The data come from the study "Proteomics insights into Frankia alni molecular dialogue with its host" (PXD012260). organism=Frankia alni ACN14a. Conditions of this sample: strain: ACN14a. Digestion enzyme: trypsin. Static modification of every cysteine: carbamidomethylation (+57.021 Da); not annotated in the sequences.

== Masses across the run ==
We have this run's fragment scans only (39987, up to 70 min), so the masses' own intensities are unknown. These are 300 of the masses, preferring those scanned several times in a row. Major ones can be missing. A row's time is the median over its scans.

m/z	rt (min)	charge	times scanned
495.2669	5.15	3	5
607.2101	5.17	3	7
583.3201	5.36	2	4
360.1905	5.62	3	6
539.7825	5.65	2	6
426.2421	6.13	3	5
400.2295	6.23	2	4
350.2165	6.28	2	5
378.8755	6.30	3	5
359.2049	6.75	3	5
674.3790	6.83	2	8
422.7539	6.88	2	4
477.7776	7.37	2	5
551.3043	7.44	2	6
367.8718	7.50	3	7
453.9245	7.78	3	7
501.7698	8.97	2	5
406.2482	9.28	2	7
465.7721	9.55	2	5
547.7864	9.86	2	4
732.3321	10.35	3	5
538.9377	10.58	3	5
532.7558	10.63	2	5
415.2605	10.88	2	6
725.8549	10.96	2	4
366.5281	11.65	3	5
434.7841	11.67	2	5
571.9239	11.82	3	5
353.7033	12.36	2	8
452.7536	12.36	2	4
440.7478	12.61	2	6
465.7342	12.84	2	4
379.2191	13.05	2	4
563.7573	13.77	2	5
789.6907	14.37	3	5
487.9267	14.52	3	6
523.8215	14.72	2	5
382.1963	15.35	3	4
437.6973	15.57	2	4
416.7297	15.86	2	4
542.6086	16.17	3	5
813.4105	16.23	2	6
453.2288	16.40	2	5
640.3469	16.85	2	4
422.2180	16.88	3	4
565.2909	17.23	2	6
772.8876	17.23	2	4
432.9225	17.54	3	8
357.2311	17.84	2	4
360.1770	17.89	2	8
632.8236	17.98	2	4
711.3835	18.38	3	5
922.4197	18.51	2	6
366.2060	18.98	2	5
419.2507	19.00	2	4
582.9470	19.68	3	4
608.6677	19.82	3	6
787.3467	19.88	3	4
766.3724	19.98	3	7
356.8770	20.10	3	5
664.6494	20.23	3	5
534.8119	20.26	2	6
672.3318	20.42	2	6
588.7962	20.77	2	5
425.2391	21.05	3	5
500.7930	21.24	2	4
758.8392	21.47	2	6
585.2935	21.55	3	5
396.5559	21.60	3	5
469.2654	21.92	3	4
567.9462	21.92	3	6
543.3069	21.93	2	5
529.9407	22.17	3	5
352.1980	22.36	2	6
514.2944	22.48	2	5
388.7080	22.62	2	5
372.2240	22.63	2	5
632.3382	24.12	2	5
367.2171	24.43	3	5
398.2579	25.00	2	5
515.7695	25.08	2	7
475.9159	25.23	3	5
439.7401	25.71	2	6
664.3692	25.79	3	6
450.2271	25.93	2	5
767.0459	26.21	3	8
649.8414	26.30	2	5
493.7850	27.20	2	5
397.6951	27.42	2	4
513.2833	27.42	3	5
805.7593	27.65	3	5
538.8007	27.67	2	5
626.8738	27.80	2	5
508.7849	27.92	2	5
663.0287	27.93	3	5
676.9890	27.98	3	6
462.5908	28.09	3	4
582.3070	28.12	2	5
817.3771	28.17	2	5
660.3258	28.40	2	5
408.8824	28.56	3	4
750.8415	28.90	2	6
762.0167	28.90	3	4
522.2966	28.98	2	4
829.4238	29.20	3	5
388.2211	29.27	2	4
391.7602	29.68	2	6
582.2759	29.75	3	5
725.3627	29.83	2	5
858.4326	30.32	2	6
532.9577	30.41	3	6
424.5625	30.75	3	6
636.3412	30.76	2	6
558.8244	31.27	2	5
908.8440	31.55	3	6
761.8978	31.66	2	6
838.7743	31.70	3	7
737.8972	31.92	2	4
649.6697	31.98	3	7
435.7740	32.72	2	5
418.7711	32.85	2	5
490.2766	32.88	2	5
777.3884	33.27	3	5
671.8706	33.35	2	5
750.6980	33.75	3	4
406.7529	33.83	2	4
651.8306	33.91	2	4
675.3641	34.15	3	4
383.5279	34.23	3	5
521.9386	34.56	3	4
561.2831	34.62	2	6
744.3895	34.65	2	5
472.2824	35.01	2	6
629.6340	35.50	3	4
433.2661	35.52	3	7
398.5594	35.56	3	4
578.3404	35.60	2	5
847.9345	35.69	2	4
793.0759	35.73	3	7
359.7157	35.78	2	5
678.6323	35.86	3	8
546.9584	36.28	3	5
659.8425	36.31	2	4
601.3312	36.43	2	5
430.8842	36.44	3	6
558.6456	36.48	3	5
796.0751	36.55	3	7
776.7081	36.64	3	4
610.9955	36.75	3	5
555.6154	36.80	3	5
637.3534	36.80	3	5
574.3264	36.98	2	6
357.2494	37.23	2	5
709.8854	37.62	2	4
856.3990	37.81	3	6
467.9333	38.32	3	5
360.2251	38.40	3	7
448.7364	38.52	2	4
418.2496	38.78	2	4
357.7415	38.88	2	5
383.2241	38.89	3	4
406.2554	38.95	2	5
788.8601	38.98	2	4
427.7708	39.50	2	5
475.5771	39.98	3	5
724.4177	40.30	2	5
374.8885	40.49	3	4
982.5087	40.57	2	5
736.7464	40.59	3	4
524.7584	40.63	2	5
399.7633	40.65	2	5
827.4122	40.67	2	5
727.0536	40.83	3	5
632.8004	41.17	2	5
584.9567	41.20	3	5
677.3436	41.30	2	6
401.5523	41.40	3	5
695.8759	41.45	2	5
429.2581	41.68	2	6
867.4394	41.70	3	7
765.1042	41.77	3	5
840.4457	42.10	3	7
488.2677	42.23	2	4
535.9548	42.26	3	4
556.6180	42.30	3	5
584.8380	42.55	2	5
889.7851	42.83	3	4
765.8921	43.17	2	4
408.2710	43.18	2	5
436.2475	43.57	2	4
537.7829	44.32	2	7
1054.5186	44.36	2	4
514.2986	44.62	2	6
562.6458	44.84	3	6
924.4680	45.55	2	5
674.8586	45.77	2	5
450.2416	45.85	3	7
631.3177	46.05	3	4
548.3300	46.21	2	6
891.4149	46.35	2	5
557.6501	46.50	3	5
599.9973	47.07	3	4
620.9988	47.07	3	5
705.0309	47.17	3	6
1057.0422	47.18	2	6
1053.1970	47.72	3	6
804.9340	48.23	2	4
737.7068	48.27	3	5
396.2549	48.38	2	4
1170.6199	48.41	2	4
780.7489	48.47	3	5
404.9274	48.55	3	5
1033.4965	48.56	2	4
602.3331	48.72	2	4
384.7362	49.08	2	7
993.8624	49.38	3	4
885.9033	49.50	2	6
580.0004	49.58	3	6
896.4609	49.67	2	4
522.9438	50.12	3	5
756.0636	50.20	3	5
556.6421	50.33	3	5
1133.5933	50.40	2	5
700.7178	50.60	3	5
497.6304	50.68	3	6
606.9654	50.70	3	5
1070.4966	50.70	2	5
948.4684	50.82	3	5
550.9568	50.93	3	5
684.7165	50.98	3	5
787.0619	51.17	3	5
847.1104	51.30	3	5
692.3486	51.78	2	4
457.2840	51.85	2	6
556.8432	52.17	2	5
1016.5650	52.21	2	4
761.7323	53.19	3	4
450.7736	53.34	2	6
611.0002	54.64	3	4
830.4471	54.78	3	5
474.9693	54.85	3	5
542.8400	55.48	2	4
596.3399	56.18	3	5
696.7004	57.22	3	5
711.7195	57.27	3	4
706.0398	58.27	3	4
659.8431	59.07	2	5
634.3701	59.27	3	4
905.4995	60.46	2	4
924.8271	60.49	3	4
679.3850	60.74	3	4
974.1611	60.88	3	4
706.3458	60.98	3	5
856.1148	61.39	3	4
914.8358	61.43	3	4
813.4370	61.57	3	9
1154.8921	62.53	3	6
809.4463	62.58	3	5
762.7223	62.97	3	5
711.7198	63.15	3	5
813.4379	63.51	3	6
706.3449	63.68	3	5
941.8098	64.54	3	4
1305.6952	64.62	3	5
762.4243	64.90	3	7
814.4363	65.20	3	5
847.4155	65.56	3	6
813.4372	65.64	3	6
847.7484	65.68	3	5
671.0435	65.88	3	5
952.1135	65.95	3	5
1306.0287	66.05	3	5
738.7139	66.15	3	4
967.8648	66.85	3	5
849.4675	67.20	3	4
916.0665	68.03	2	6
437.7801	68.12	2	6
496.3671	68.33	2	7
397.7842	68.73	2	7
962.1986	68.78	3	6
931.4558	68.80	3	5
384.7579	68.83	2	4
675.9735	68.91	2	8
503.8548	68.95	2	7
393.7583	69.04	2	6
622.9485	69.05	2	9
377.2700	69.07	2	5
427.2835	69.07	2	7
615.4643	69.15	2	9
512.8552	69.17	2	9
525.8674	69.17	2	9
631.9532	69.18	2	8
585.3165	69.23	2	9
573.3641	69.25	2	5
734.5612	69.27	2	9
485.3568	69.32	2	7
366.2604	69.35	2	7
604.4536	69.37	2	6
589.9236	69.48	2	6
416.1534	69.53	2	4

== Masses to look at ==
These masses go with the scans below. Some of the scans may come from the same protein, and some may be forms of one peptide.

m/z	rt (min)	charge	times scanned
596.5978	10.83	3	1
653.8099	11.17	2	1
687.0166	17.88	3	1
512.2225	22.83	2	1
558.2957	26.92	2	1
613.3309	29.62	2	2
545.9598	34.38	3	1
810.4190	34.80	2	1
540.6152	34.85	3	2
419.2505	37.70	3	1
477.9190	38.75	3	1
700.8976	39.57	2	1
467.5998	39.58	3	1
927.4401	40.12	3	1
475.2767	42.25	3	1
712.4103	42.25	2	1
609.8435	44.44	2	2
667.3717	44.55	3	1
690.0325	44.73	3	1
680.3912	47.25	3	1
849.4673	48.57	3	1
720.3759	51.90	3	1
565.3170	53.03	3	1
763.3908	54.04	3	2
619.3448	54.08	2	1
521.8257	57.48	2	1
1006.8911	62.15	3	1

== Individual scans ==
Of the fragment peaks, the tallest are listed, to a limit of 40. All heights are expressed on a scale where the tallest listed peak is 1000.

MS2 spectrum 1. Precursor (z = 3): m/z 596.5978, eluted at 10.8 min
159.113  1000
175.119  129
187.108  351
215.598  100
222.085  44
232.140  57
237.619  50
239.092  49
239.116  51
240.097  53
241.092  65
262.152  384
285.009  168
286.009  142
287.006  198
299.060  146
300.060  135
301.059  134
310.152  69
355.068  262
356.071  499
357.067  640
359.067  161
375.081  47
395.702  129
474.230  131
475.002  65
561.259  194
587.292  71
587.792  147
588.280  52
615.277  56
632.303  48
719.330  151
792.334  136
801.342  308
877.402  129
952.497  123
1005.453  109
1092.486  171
ID: no reliable match

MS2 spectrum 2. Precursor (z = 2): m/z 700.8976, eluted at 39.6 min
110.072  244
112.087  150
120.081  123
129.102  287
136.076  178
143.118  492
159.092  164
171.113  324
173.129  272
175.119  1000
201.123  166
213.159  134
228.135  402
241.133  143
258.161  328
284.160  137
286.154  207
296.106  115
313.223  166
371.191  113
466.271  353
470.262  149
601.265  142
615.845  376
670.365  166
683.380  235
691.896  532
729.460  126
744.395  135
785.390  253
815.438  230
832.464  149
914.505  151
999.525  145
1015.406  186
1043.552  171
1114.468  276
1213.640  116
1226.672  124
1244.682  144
ID: AVGLEVATELSRR
How sure: good
Source protein: Methylenetetrahydrofolate reductase (metF, Q0RNS4)
Annotation:
y1	175.119
y7	832.464
y8^2	466.271
y11^2	615.845
b2	171.113
b3	228.135
b5	470.262
b12	1226.672
y6-NH3	744.395
y7-NH3	815.438
y8-NH3	914.505
y9-NH3	1043.552
a2	143.118
precursor-H2O^2	691.896
int(LS-CO)	173.129
int(LS)	201.123
immonium R-NH3	112.087

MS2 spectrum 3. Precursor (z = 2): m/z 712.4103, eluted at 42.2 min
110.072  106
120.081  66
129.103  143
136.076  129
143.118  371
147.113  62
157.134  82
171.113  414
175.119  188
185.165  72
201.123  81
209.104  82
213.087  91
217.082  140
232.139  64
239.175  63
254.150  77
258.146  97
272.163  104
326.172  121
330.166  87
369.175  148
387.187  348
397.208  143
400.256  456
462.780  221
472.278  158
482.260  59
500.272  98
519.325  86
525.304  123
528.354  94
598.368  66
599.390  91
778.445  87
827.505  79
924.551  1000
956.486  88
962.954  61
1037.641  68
ID: GITDLPDLAKPGVK
How sure: firm
Source protein: Molybdate-binding protein (FRAAL3835, Q0RJ35)
Annotation:
y1	147.113
y4	400.256
y5	528.354
y6	599.390
y8	827.505
y9	924.551
y9^2	462.780
y10	1037.641
y10^2	519.325
b2	171.113
b3	272.163
b4	387.187
b5	500.272
y1-H2O	129.103
b3-H2O	254.150
b4-H2O	369.175
b5-H2O	482.260
a2	143.118
a5	472.278
int(PD)	213.087
int(TD)	217.082
int(DLP)	326.172
int(ITD)	330.166
int(PDLA)	397.208
int(PDLAK)	525.304

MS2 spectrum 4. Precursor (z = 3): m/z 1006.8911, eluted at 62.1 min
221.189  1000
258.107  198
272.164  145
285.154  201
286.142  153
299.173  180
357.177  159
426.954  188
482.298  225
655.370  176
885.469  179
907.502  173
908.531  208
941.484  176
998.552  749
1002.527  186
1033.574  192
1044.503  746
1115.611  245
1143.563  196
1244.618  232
ID: no confident match

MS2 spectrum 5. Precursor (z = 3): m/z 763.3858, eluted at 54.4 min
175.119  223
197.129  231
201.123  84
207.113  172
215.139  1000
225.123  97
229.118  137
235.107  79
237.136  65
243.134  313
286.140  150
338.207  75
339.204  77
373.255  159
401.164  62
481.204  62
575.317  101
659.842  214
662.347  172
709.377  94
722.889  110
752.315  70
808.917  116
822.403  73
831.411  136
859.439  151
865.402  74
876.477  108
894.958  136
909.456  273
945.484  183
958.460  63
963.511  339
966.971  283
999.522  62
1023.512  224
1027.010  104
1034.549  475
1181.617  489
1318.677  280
ID: EILDGVEDVHFASLTSSDVVR
How sure: firm
Source protein: PhoH-like protein (FRAAL2009, Q0RP75)
Annotation:
y1	175.119
y3	373.255
y5	575.317
y6	662.347
y8	876.477
y9	963.511
y10	1034.549
y11	1181.617
y12	1318.677
y12^2	659.842
y13^2	709.377
y15^2	831.411
y17^2	909.456
y18^2	966.971
y19^2	1023.512
b2	243.134
y15-H2O^2	822.403
b2-H2O	225.123
b3-H2O	338.207
a2	215.139
int(SL)	201.123
int(LD)	229.118
int(VH)	237.136
int(LDG)	286.140
int(DGVE)	401.164
int(EDVH)	481.204

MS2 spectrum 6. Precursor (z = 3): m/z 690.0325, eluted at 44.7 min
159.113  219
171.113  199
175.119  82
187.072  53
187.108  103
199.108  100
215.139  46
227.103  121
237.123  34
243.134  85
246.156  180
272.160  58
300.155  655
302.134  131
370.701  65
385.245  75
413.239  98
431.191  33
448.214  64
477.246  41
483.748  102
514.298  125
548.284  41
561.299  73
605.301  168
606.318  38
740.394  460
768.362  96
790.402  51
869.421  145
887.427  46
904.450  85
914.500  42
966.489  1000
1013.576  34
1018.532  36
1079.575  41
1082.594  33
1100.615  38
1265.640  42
ID: IEALRPSFVSVTYGAGGSTR
How sure: firm
Source protein: Methylenetetrahydrofolate reductase (metF, Q0RNS4)
Annotation:
y1	175.119
y5	477.246
y6	548.284
y7	605.301
y8	768.362
y9	869.421
b2	243.134
b8	914.500
b9	1013.576
b10	1100.615
b10-H2O	1082.594
a2	215.139
Probable co-eluting peptide: IGELPEPEPLER/2 at m/z 689.87, with b2 171.113, b3 300.155, b4 413.239, y4 514.298, y6 740.394, y8 966.489, y9 1079.575, y11 1265.640

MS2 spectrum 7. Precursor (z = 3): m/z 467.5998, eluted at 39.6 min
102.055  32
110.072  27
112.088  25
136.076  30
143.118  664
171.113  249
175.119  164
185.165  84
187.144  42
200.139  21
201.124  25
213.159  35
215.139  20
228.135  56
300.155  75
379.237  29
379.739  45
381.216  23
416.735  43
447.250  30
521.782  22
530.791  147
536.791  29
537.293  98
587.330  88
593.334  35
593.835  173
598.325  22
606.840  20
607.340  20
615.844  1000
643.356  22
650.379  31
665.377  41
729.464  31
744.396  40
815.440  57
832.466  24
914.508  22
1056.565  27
Same neutral mass as scan 2, at another charge and at about the same time. Shared peaks include that scan's b2, b3, y1, y7 and y11^2.
ID: AVGLEVATELSRR
How sure: firm
Source protein: Methylenetetrahydrofolate reductase (metF, Q0RNS4)
Annotation:
y1	175.119
y6^2	381.216
y7	832.466
y7^2	416.735
y9^2	530.791
y10^2	587.330
y11^2	615.844
y12^2	665.377
b2	171.113
b3	228.135
y5-NH3	643.356
y6-NH3	744.396
y7-NH3	815.440
y8-NH3	914.508
y9-H2O^2	521.782
y11-H2O^2	606.840
a2	143.118
a3	200.139
int(LS)	201.124
int(GLE)	300.155
immonium E	102.055
immonium R-NH3	112.088
y11-H2O^2 M+1	607.340

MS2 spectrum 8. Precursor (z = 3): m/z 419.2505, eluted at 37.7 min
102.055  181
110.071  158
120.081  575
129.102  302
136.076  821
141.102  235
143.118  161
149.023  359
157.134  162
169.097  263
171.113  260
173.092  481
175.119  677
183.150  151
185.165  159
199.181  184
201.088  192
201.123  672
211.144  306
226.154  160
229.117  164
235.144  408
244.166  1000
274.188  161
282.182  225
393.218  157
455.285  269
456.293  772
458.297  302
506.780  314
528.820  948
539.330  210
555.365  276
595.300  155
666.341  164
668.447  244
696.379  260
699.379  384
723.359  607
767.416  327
ID: LRLDGSGVTLPK
How sure: good
Source protein: Transcriptional regulatory protein (FRAAL1287, Q0RR74)
Annotation:
y2	244.166
y4	458.297
b7	699.379
y1-H2O	129.102
y2-H2O	226.154

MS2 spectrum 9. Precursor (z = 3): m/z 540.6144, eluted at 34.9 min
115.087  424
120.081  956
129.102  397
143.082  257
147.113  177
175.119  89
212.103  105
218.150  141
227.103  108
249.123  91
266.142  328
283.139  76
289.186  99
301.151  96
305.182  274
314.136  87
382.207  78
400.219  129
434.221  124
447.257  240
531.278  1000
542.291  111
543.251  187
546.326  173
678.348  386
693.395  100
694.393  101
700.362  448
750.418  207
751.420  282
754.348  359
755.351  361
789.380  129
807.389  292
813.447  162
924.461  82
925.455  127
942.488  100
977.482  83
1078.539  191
ID: AAGDKVTGIEFPESAK
How sure: firm
Source protein: Molybdate-binding protein (FRAAL3835, Q0RJ35)
Annotation:
y1	147.113
y2	218.150
y3	305.182
y4	434.221
y5	531.278
y5^2	266.142
y6	678.348
y7	807.389
y10	1078.539
b2	143.082
b6	542.291
b8	700.362
b9	813.447
b10	942.488
y1-H2O	129.102
y7-H2O	789.380
b10-NH3	925.455
a2	115.087
int(PE)	227.103
int(GDK)	301.151
int(PES)	314.136
int(GDKV)	400.219
immonium F	120.081

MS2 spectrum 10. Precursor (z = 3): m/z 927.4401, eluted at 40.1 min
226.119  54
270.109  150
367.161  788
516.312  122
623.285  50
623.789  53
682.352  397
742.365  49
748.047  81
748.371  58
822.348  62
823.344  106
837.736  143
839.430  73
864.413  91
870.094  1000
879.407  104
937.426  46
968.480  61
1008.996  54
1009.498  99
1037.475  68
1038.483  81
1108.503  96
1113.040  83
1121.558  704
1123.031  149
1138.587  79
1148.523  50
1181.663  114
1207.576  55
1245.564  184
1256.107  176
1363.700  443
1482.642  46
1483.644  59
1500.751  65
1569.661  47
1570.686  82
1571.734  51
ID: GDPPGDPQGTWTAHPQGLEHADELVR
How sure: good
Source protein: Methylenetetrahydrofolate reductase (metF, Q0RNS4)
Annotation:
y4	516.312
y7	839.430
y8	968.480
y10	1138.587
y12	1363.700
y12^2	682.352
y13	1500.751
y18^2	1008.996
y20^2	1121.558
y22^2	1207.576
y23^2	1256.107
y23^3	837.736
y24^3	870.094
b3	270.109
b4	367.161
y13-NH3^2	742.365
y20-NH3^2	1113.040
b24-NH3^2	1245.564
int(PQ)	226.119
y18^2 M+1	1009.498

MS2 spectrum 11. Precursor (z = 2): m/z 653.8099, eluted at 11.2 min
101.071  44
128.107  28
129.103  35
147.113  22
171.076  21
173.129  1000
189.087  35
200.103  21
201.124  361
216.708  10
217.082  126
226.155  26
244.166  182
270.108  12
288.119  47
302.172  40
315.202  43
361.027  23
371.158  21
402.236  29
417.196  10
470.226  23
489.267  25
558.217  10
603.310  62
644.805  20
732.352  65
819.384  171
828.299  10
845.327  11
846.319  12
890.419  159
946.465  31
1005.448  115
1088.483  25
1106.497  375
ID: TVTDASENSSAPK
How sure: firm
Source protein: Molybdate-binding protein (FRAAL3835, Q0RJ35)
Annotation:
y1	147.113
y2	244.166
y3	315.202
y4	402.236
y5	489.267
y6	603.310
y7	732.352
y8	819.384
y9	890.419
y10	1005.448
y11	1106.497
b2	201.124
b3	302.172
b4	417.196
y1-H2O	129.103
y2-H2O	226.155
y11-H2O	1088.483
b5-H2O	470.226
a2	173.129
precursor-H2O^2	644.805
int(TD-CO)	189.087
int(TD)	217.082
int(TDA-H2O)	270.108
int(TDA)	288.119

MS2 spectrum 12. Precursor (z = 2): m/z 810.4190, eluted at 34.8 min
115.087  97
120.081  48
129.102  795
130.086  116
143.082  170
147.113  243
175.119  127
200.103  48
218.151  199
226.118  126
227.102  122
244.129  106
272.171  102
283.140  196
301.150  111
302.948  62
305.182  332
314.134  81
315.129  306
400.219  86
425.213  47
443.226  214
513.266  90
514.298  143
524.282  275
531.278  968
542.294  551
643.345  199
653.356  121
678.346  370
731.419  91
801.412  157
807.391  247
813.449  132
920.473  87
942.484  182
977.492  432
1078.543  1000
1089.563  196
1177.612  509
The same neutral mass as scan 9, at another charge and at about the same time. Recurring here: that scan's b10, y1, y2, y3, y5, y6, y7 and y10.
ID: AAGDKVTGIEFPESAK
How sure: firm
Source protein: Molybdate-binding protein (FRAAL3835, Q0RJ35)
Annotation:
y1	147.113
y2	218.151
y3	305.182
y5	531.278
y6	678.346
y7	807.391
y8	920.473
y9	977.492
y10	1078.543
y11	1177.612
y12^2	653.356
b2	143.082
b3	200.103
b4	315.129
b5	443.226
b6	542.294
b7	643.345
b9	813.449
b10	942.484
b11	1089.563
y1-H2O	129.102
y1-NH3	130.086
y5-H2O	513.266
b5-H2O	425.213
b6-H2O	524.282
a2	115.087
a6	514.298
precursor-H2O^2	801.412
int(PE)	227.102
int(DK)	244.129
int(GDK)	301.150
int(PES)	314.134
int(GDKV)	400.219
immonium F	120.081

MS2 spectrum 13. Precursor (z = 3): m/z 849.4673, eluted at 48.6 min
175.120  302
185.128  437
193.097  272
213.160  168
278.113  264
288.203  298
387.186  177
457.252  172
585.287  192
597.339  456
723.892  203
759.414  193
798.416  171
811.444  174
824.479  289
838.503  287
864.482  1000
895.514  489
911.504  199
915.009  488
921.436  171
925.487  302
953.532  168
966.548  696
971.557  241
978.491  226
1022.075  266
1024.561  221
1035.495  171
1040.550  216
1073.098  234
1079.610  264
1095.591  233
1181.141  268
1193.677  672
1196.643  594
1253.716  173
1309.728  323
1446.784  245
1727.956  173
ID: IATDTTLTPIAHLTAVNHSVAELR via the M+2 peak
How sure: firm
Source protein: Methylenetetrahydrofolate reductase (metF, Q0RNS4)
Annotation:
y1	175.120
y2	288.203
y7	811.444
y8	925.487
y9	1024.561
y10	1095.591
y11	1196.643
y12	1309.728
y13	1446.784
y13^2	723.892
y14^2	759.414
y16	1727.956
y16^2	864.482
y17^2	915.009
y18^2	971.557
y19^2	1022.075
b2	185.128
b6-H2O	585.287
int(SVAE)	387.186

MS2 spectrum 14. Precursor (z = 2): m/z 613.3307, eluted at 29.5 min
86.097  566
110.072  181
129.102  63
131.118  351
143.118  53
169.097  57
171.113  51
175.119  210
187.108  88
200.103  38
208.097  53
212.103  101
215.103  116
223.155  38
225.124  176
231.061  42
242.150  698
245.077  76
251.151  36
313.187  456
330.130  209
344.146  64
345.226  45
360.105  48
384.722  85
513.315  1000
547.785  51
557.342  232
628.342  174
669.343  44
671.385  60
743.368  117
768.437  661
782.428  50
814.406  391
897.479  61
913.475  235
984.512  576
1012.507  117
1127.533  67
ID: LQAVADDPAAVR
How sure: firm
Source protein: Methylenetetrahydrofolate reductase (metF, Q0RNS4)
Annotation:
y1	175.119
y3	345.226
y5	513.315
y6	628.342
y7	743.368
y8	814.406
y9	913.475
y10	984.512
b2	242.150
b3	313.187
y11-H2O^2	547.785
b2-NH3	225.124
int(AV-CO)	143.118
int(PA)	169.097
int(AV)	171.113
int(QA)	200.103
int(DD)	231.061
immonium L/I	86.097

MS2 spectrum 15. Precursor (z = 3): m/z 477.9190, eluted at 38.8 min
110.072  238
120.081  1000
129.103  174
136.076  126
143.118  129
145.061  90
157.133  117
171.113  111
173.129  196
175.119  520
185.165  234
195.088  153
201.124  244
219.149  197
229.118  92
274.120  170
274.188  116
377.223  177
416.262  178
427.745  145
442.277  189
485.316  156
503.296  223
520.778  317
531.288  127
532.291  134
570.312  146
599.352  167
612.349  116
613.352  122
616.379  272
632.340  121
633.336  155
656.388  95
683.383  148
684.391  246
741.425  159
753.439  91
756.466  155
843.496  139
ID: none found
Part of the spectrum fits: AREIAAALTDAGLR/3 at m/z 476.60, with y1 175.119, y4 416.262, y5 531.288, b6 612.349, y6 632.340, b7 683.383

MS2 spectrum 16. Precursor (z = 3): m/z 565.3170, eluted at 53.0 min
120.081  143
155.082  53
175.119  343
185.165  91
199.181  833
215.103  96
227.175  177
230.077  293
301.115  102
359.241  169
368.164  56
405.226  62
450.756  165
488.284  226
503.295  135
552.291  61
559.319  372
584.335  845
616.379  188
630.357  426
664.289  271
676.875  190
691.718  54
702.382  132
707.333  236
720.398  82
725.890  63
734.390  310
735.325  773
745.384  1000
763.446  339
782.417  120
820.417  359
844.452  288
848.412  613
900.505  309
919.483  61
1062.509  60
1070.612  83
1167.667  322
ID: LLDGGAPGLHFITLNR
How sure: firm
Source protein: Methylenetetrahydrofolate reductase (metF, Q0RNS4)
Annotation:
y1	175.119
y4	503.295
y5	616.379
y6	763.446
y7	900.505
y7^2	450.756
y9	1070.612
y10	1167.667
y10^2	584.335
y13^2	676.875
y14^2	734.390
b2	227.175
y15-NH3^2	782.417
a2	199.181
precursor-H2O^3	559.319
int(PG)	155.082
int(DGG)	230.077
int(DGGA)	301.115
int(PGLH)	405.226
int(PGLHF)	552.291
immonium F	120.081
Probable co-eluting peptide: RMSMTGALVDAAEALR/3 at m/z 564.62, with y3 359.241, y4 488.284, y6 630.357, b6 664.289, b7 735.325, y7 745.384, y8 844.452, b8 848.412, b10 1062.509

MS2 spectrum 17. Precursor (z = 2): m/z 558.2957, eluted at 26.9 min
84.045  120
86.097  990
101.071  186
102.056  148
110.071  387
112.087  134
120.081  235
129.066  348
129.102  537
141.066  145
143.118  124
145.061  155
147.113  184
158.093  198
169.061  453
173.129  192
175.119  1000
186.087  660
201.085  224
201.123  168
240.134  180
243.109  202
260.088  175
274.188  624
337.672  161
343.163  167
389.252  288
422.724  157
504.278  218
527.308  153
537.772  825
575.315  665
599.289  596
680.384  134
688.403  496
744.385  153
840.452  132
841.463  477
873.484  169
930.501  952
ID: GQGGQIADTLR
How sure: firm
Source protein: Integral membrane efflux protein (FRAAL4746, Q0RGK0)
Annotation:
y1	175.119
y3	389.252
y4	504.278
y5	575.315
y6	688.403
y8	873.484
y9	930.501
b2	186.087
b3	243.109
b2-NH3	169.061
a2	158.093
immonium Q-NH3	84.045
immonium L/I	86.097
immonium Q	101.071
immonium R-NH3	112.087

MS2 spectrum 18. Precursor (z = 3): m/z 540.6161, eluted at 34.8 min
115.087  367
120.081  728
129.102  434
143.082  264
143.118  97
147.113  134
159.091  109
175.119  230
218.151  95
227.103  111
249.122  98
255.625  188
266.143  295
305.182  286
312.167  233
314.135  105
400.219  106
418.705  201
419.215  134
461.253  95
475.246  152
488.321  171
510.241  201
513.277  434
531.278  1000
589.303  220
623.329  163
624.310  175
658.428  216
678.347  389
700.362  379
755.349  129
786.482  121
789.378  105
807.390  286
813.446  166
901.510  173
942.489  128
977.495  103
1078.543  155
Same neutral mass as scan 12, at another charge and at about the same time. Recurring here: scan 12's y1, y2, y3, y5, y6, y7, y9 and y10.
ID: AAGDKVTGIEFPESAK
How sure: firm
Source protein: Molybdate-binding protein (FRAAL3835, Q0RJ35)
Annotation:
y1	147.113
y2	218.151
y3	305.182
y5	531.278
y5^2	266.143
y6	678.347
y7	807.390
y9	977.495
y10	1078.543
y11^2	589.303
b2	143.082
b8	700.362
b9	813.446
b10	942.489
y1-H2O	129.102
y7-H2O	789.378
a2	115.087
int(PE)	227.103
int(PES)	314.135
int(GDKV)	400.219
immonium F	120.081

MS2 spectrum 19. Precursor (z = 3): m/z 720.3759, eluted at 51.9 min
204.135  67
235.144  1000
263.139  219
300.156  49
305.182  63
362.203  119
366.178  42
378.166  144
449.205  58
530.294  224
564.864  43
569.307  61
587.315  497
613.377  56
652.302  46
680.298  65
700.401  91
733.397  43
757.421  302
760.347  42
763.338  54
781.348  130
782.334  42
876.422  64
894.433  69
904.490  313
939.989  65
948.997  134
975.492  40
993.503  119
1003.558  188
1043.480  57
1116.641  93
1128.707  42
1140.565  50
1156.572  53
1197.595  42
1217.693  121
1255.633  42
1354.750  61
ID: YVDAIDQHTIVFGIGPAGTGK
How sure: firm
Source protein: PhoH-like protein (FRAAL2009, Q0RP75)
Annotation:
y2	204.135
y3	305.182
y4	362.203
y6	530.294
y7	587.315
y8	700.401
y9	757.421
y10	904.490
y11	1003.558
y12	1116.641
y13	1217.693
y14	1354.750
y19^2	948.997
b2	263.139
b3	378.166
b4	449.205
b9	1043.480
b10	1156.572
b11	1255.633
y7-H2O	569.307
y15-NH3^2	733.397
y19-H2O^2	939.989
a2	235.144
int(DAI)	300.156

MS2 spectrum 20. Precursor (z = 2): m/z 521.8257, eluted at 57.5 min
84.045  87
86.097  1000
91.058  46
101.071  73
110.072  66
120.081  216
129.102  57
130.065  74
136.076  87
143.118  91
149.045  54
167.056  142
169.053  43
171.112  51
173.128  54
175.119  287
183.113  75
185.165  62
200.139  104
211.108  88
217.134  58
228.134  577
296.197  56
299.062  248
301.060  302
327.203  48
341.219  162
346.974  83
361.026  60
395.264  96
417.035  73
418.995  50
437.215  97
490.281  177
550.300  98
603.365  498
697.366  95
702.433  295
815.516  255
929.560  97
ID: INLVLAMLR
How sure: firm
Source protein: Cobalamin biosynthesis protein cobN (cobN, Q0RNB0)
Annotation:
y1	175.119
y4	490.281
y5	603.365
y6	702.433
y7	815.516
y8	929.560
b2	228.134
b3	341.219
b2-NH3	211.108
a2	200.139
int(NLV)	327.203
immonium L/I	86.097

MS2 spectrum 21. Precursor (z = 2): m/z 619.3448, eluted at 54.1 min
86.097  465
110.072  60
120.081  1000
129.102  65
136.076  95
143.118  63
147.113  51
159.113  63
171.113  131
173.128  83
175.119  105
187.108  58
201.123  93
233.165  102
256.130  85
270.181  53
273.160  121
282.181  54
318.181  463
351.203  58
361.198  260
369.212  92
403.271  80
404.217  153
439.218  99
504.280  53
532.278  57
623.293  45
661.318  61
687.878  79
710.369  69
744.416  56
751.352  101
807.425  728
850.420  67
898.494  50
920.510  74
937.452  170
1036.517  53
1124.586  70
ID: LGFLPGTLYEK
How sure: firm
Source protein: PhoH-like protein (FRAAL2009, Q0RP75)
Annotation:
y1	147.113
y3	439.218
y6	710.369
y7	807.425
y7^2	404.217
y8	920.510
b2	171.113
b3	318.181
y1-H2O	129.102
a2	143.118
int(PGT)	256.130
int(LPGT)	369.212
int(PGTLY)	532.278
int(PGTLYE)	661.318
immonium L/I	86.097
immonium F	120.081
immonium Y	136.076
Probable co-eluting peptide: LSVSVQFDWR/2 at m/z 618.82, with y1 175.119, b2 201.123, y2 361.198, y4 623.293, y5 751.352, y6 850.420, y7 937.452, y8 1036.517

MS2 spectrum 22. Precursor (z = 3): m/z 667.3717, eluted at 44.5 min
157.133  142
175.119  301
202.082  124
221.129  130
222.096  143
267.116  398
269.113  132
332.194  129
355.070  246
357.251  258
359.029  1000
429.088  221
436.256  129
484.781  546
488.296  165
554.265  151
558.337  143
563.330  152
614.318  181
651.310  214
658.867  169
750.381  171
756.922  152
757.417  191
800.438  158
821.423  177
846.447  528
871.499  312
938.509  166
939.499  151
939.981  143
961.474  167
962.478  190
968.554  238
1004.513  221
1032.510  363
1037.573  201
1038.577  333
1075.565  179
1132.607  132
ID: unknown

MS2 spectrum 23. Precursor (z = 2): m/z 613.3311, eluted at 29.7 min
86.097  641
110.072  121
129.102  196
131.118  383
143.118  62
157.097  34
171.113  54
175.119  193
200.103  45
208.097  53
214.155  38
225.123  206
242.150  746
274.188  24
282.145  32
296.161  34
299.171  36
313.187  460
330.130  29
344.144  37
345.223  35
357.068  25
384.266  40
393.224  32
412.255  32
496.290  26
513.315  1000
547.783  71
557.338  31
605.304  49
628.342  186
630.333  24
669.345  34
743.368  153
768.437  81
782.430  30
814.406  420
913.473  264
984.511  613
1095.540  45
Same precursor as scan 14 and at about the same time. The peaks in common include scan 14's y1, y3, y5, y6, y7, y8, y9 and y10.
ID: LQAVADDPAAVR
How sure: firm
Source protein: Methylenetetrahydrofolate reductase (metF, Q0RNS4)
Annotation:
y1	175.119
y2	274.188
y3	345.223
y5	513.315
y6	628.342
y7	743.368
y8	814.406
y9	913.473
y10	984.511
b2	242.150
b3	313.187
b4	412.255
y5-NH3	496.290
y11-NH3	1095.540
y11-H2O^2	547.783
b2-NH3	225.123
b3-NH3	296.161
a2	214.155
int(AV-CO)	143.118
int(AV)	171.113
int(QA)	200.103
int(QAV)	299.171
immonium L/I	86.097

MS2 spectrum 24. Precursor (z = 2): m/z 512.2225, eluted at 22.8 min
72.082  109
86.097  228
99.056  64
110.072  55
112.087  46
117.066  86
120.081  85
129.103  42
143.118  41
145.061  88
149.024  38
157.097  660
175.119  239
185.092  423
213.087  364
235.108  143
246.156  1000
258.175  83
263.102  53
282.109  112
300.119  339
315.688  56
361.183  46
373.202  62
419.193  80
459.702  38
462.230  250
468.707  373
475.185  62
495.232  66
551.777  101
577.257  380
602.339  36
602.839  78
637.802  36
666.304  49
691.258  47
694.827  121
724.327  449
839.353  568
ID: SPDFDTDAR
How sure: firm
Source protein: Methylenetetrahydrofolate reductase (metF, Q0RNS4)
Annotation:
y1	175.119
y2	246.156
y3	361.183
y4	462.230
y5	577.257
y6	724.327
y7	839.353
y8^2	468.707
b2	185.092
b3	300.119
y8-H2O^2	459.702
b3-H2O	282.109
a2	157.097
int(PD)	213.087
int(DF-CO)	235.108
int(DF)	263.102
int(PDFD)	475.185
int(PDFDTD)	691.258
immonium R-NH3	112.087
immonium F	120.081

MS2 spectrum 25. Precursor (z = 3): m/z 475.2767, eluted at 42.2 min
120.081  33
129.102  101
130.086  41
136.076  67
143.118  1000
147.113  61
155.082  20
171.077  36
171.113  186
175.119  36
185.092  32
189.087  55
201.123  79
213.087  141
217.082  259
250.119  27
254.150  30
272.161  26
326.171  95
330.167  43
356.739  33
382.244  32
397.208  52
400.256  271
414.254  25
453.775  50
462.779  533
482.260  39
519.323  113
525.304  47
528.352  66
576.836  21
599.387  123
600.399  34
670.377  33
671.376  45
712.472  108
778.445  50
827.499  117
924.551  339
The same neutral mass as scan 3, in a different charge state and at about the same time. The peaks in common include scan 3's y1, y4, y5, y6, y8, y9, y9^2 and y10^2.
ID: GITDLPDLAKPGVK
How sure: firm
Source protein: Molybdate-binding protein (FRAAL3835, Q0RJ35)
Annotation:
y1	147.113
y4	400.256
y5	528.352
y6	599.387
y7	712.472
y7^2	356.739
y8	827.499
y8^2	414.254
y9	924.551
y9^2	462.779
y10^2	519.323
y11^2	576.836
b2	171.113
b3	272.161
y1-H2O	129.102
y1-NH3	130.086
y4-H2O	382.244
y9-H2O^2	453.775
b3-H2O	254.150
b5-H2O	482.260
a2	143.118
int(PG)	155.082
int(PD-CO)	185.092
int(TD-CO)	189.087
int(PD)	213.087
int(TD)	217.082
int(DLP)	326.171
int(ITD)	330.167
int(PDLA)	397.208
int(PDLAK)	525.304

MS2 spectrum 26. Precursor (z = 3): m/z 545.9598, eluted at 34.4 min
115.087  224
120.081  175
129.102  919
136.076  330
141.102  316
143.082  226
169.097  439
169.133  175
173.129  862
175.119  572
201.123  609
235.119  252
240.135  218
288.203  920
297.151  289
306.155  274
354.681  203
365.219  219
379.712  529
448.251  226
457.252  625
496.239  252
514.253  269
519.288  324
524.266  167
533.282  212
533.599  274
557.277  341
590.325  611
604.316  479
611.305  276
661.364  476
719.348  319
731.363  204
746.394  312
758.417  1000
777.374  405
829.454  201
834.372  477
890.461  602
ID: PESVTPPVAPAAAATTR
How sure: firm
Source protein: PhoH-like protein (FRAAL2009, Q0RP75)
Annotation:
y1	175.119
y4	448.251
y5	519.288
y6	590.325
y7	661.364
y8	758.417
y8^2	379.712
y9	829.454
b5	514.253
b6	611.305
b5-H2O	496.239
int(APA)	240.135
int(PPVA)	365.219

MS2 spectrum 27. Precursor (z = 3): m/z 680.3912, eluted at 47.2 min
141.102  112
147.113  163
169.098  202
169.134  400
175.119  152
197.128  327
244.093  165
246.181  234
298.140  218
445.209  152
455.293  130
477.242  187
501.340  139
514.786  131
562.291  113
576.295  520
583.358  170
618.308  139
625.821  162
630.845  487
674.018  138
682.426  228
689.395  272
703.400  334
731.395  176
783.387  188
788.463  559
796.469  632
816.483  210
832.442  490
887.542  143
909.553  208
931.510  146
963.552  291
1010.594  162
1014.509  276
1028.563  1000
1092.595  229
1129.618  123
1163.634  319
ID: KALAAAGVNLTPVTLEQDVK via the M+1 peak
How sure: firm
Source protein: Molybdate-binding protein (FRAAL3835, Q0RJ35)
Annotation:
y1	147.113
y2	246.181
y5	618.308
y6	731.395
y7	832.442
y8	931.510
y9	1028.563
y9^2	514.786
y10	1129.618
b7	583.358
b8	682.426
b9	796.469
b10	909.553
b11	1010.594

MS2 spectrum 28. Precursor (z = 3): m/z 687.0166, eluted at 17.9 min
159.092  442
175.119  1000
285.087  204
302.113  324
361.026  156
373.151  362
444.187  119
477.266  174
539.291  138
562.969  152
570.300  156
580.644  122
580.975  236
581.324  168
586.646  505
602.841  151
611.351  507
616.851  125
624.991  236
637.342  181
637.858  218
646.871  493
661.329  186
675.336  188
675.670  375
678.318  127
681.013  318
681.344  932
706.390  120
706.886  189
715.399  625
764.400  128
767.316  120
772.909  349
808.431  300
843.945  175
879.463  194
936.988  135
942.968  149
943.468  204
ID: WDAAADHAGAAAAAPARPGRR
How sure: good
Source protein: PhoH-like protein (FRAAL2009, Q0RP75)
Annotation:
y1	175.119
y13^2	611.351
y14^2	646.871
y15^2	715.399
y16^2	772.909
y17^2	808.431
y18^2	843.945
y18^3	562.969
y19^2	879.463
y19^3	586.646
y20^2	936.988
y20^3	624.991
b2	302.113
b3	373.151
b4	444.187
b7	767.316
b20^2	942.968
y13-NH3^2	602.841
y15-NH3^2	706.886
y16-NH3^2	764.400
precursor-H2O^3	681.013
precursor-NH3^3	681.344
immonium W	159.092
b20^2 M+1	943.468

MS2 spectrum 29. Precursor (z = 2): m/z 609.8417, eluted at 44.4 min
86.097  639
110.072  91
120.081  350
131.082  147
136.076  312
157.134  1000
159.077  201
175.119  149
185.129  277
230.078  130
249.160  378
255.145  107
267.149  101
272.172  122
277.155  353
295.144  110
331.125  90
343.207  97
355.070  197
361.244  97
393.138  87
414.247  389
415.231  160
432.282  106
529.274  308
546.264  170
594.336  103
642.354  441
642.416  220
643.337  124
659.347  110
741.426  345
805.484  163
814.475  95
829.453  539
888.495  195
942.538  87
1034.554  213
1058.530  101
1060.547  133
ID: AINDYPIATLK
How sure: firm
Source protein: Molybdate-binding protein (FRAAL3835, Q0RJ35)
Annotation:
y3	361.244
y4	432.282
y6	642.416
y7	805.484
y9	1034.554
b2	185.129
a2	157.134
int(NDY)	393.138
immonium L/I	86.097
immonium Y	136.076

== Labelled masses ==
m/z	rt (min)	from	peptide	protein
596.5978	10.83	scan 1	no label	-
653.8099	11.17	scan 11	TVTDASENSSAPK	Molybdate-binding protein (Q0RJ35)
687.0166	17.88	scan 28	WDAAADHAGAAAAAPARPGRR	PhoH-like protein (Q0RP75)
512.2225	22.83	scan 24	SPDFDTDAR	metF
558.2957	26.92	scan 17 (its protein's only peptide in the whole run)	GQGGQIADTLR	Integral membrane efflux protein (Q0RGK0) (rests on one peptide)
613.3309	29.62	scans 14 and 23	LQAVADDPAAVR	metF
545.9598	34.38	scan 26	PESVTPPVAPAAAATTR	PhoH-like protein (Q0RP75)
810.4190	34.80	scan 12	AAGDKVTGIEFPESAK	Molybdate-binding protein (Q0RJ35)
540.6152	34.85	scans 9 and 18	AAGDKVTGIEFPESAK	Molybdate-binding protein (Q0RJ35)
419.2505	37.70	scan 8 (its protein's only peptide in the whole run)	LRLDGSGVTLPK	Transcriptional regulatory protein (Q0RR74) (rests on one peptide)
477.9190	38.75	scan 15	no label	-
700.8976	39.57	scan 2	AVGLEVATELSRR	metF
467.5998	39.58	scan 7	AVGLEVATELSRR	metF
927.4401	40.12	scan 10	GDPPGDPQGTWTAHPQGLEHADELVR	metF
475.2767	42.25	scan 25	GITDLPDLAKPGVK	Molybdate-binding protein (Q0RJ35)
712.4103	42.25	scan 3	GITDLPDLAKPGVK	Molybdate-binding protein (Q0RJ35)
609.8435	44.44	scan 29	AINDYPIATLK	Molybdate-binding protein (Q0RJ35)
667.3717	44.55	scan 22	no label	-
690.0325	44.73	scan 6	IEALRPSFVSVTYGAGGSTR	metF
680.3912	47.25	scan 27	KALAAAGVNLTPVTLEQDVK via the M+1 peak	Molybdate-binding protein (Q0RJ35)
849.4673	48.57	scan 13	IATDTTLTPIAHLTAVNHSVAELR via the M+2 peak	metF
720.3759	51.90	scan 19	YVDAIDQHTIVFGIGPAGTGK	PhoH-like protein (Q0RP75)
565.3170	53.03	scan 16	LLDGGAPGLHFITLNR	metF
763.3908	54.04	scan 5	EILDGVEDVHFASLTSSDVVR	PhoH-like protein (Q0RP75)
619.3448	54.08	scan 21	LGFLPGTLYEK	PhoH-like protein (Q0RP75)
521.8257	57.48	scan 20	INLVLAMLR	cobN
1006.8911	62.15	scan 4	no label	-

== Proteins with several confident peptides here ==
- Scans 2, 6, 7, 10, 13, 14, 16, 23 and 24: 7 peptides of Methylenetetrahydrofolate reductase (metF, Q0RNS4). These scans cover residues 35-54, 64-87, 106-131, 153-161 and 233-273 of its 285 residues.
- Scans 3, 9, 11, 12, 18, 25, 27 and 29: 5 peptides of Molybdate-binding protein (FRAAL3835, Q0RJ35). These scans cover residues 66-78, 96-109, 125-144 and 167-193 of its 225 residues.
- Scans 5, 19, 21, 26 and 28: 5 peptides of PhoH-like protein (FRAAL2009, Q0RP75). These scans cover residues 2-18, 131-151, 184-194, 292-312 and 326-346 of its 349 residues.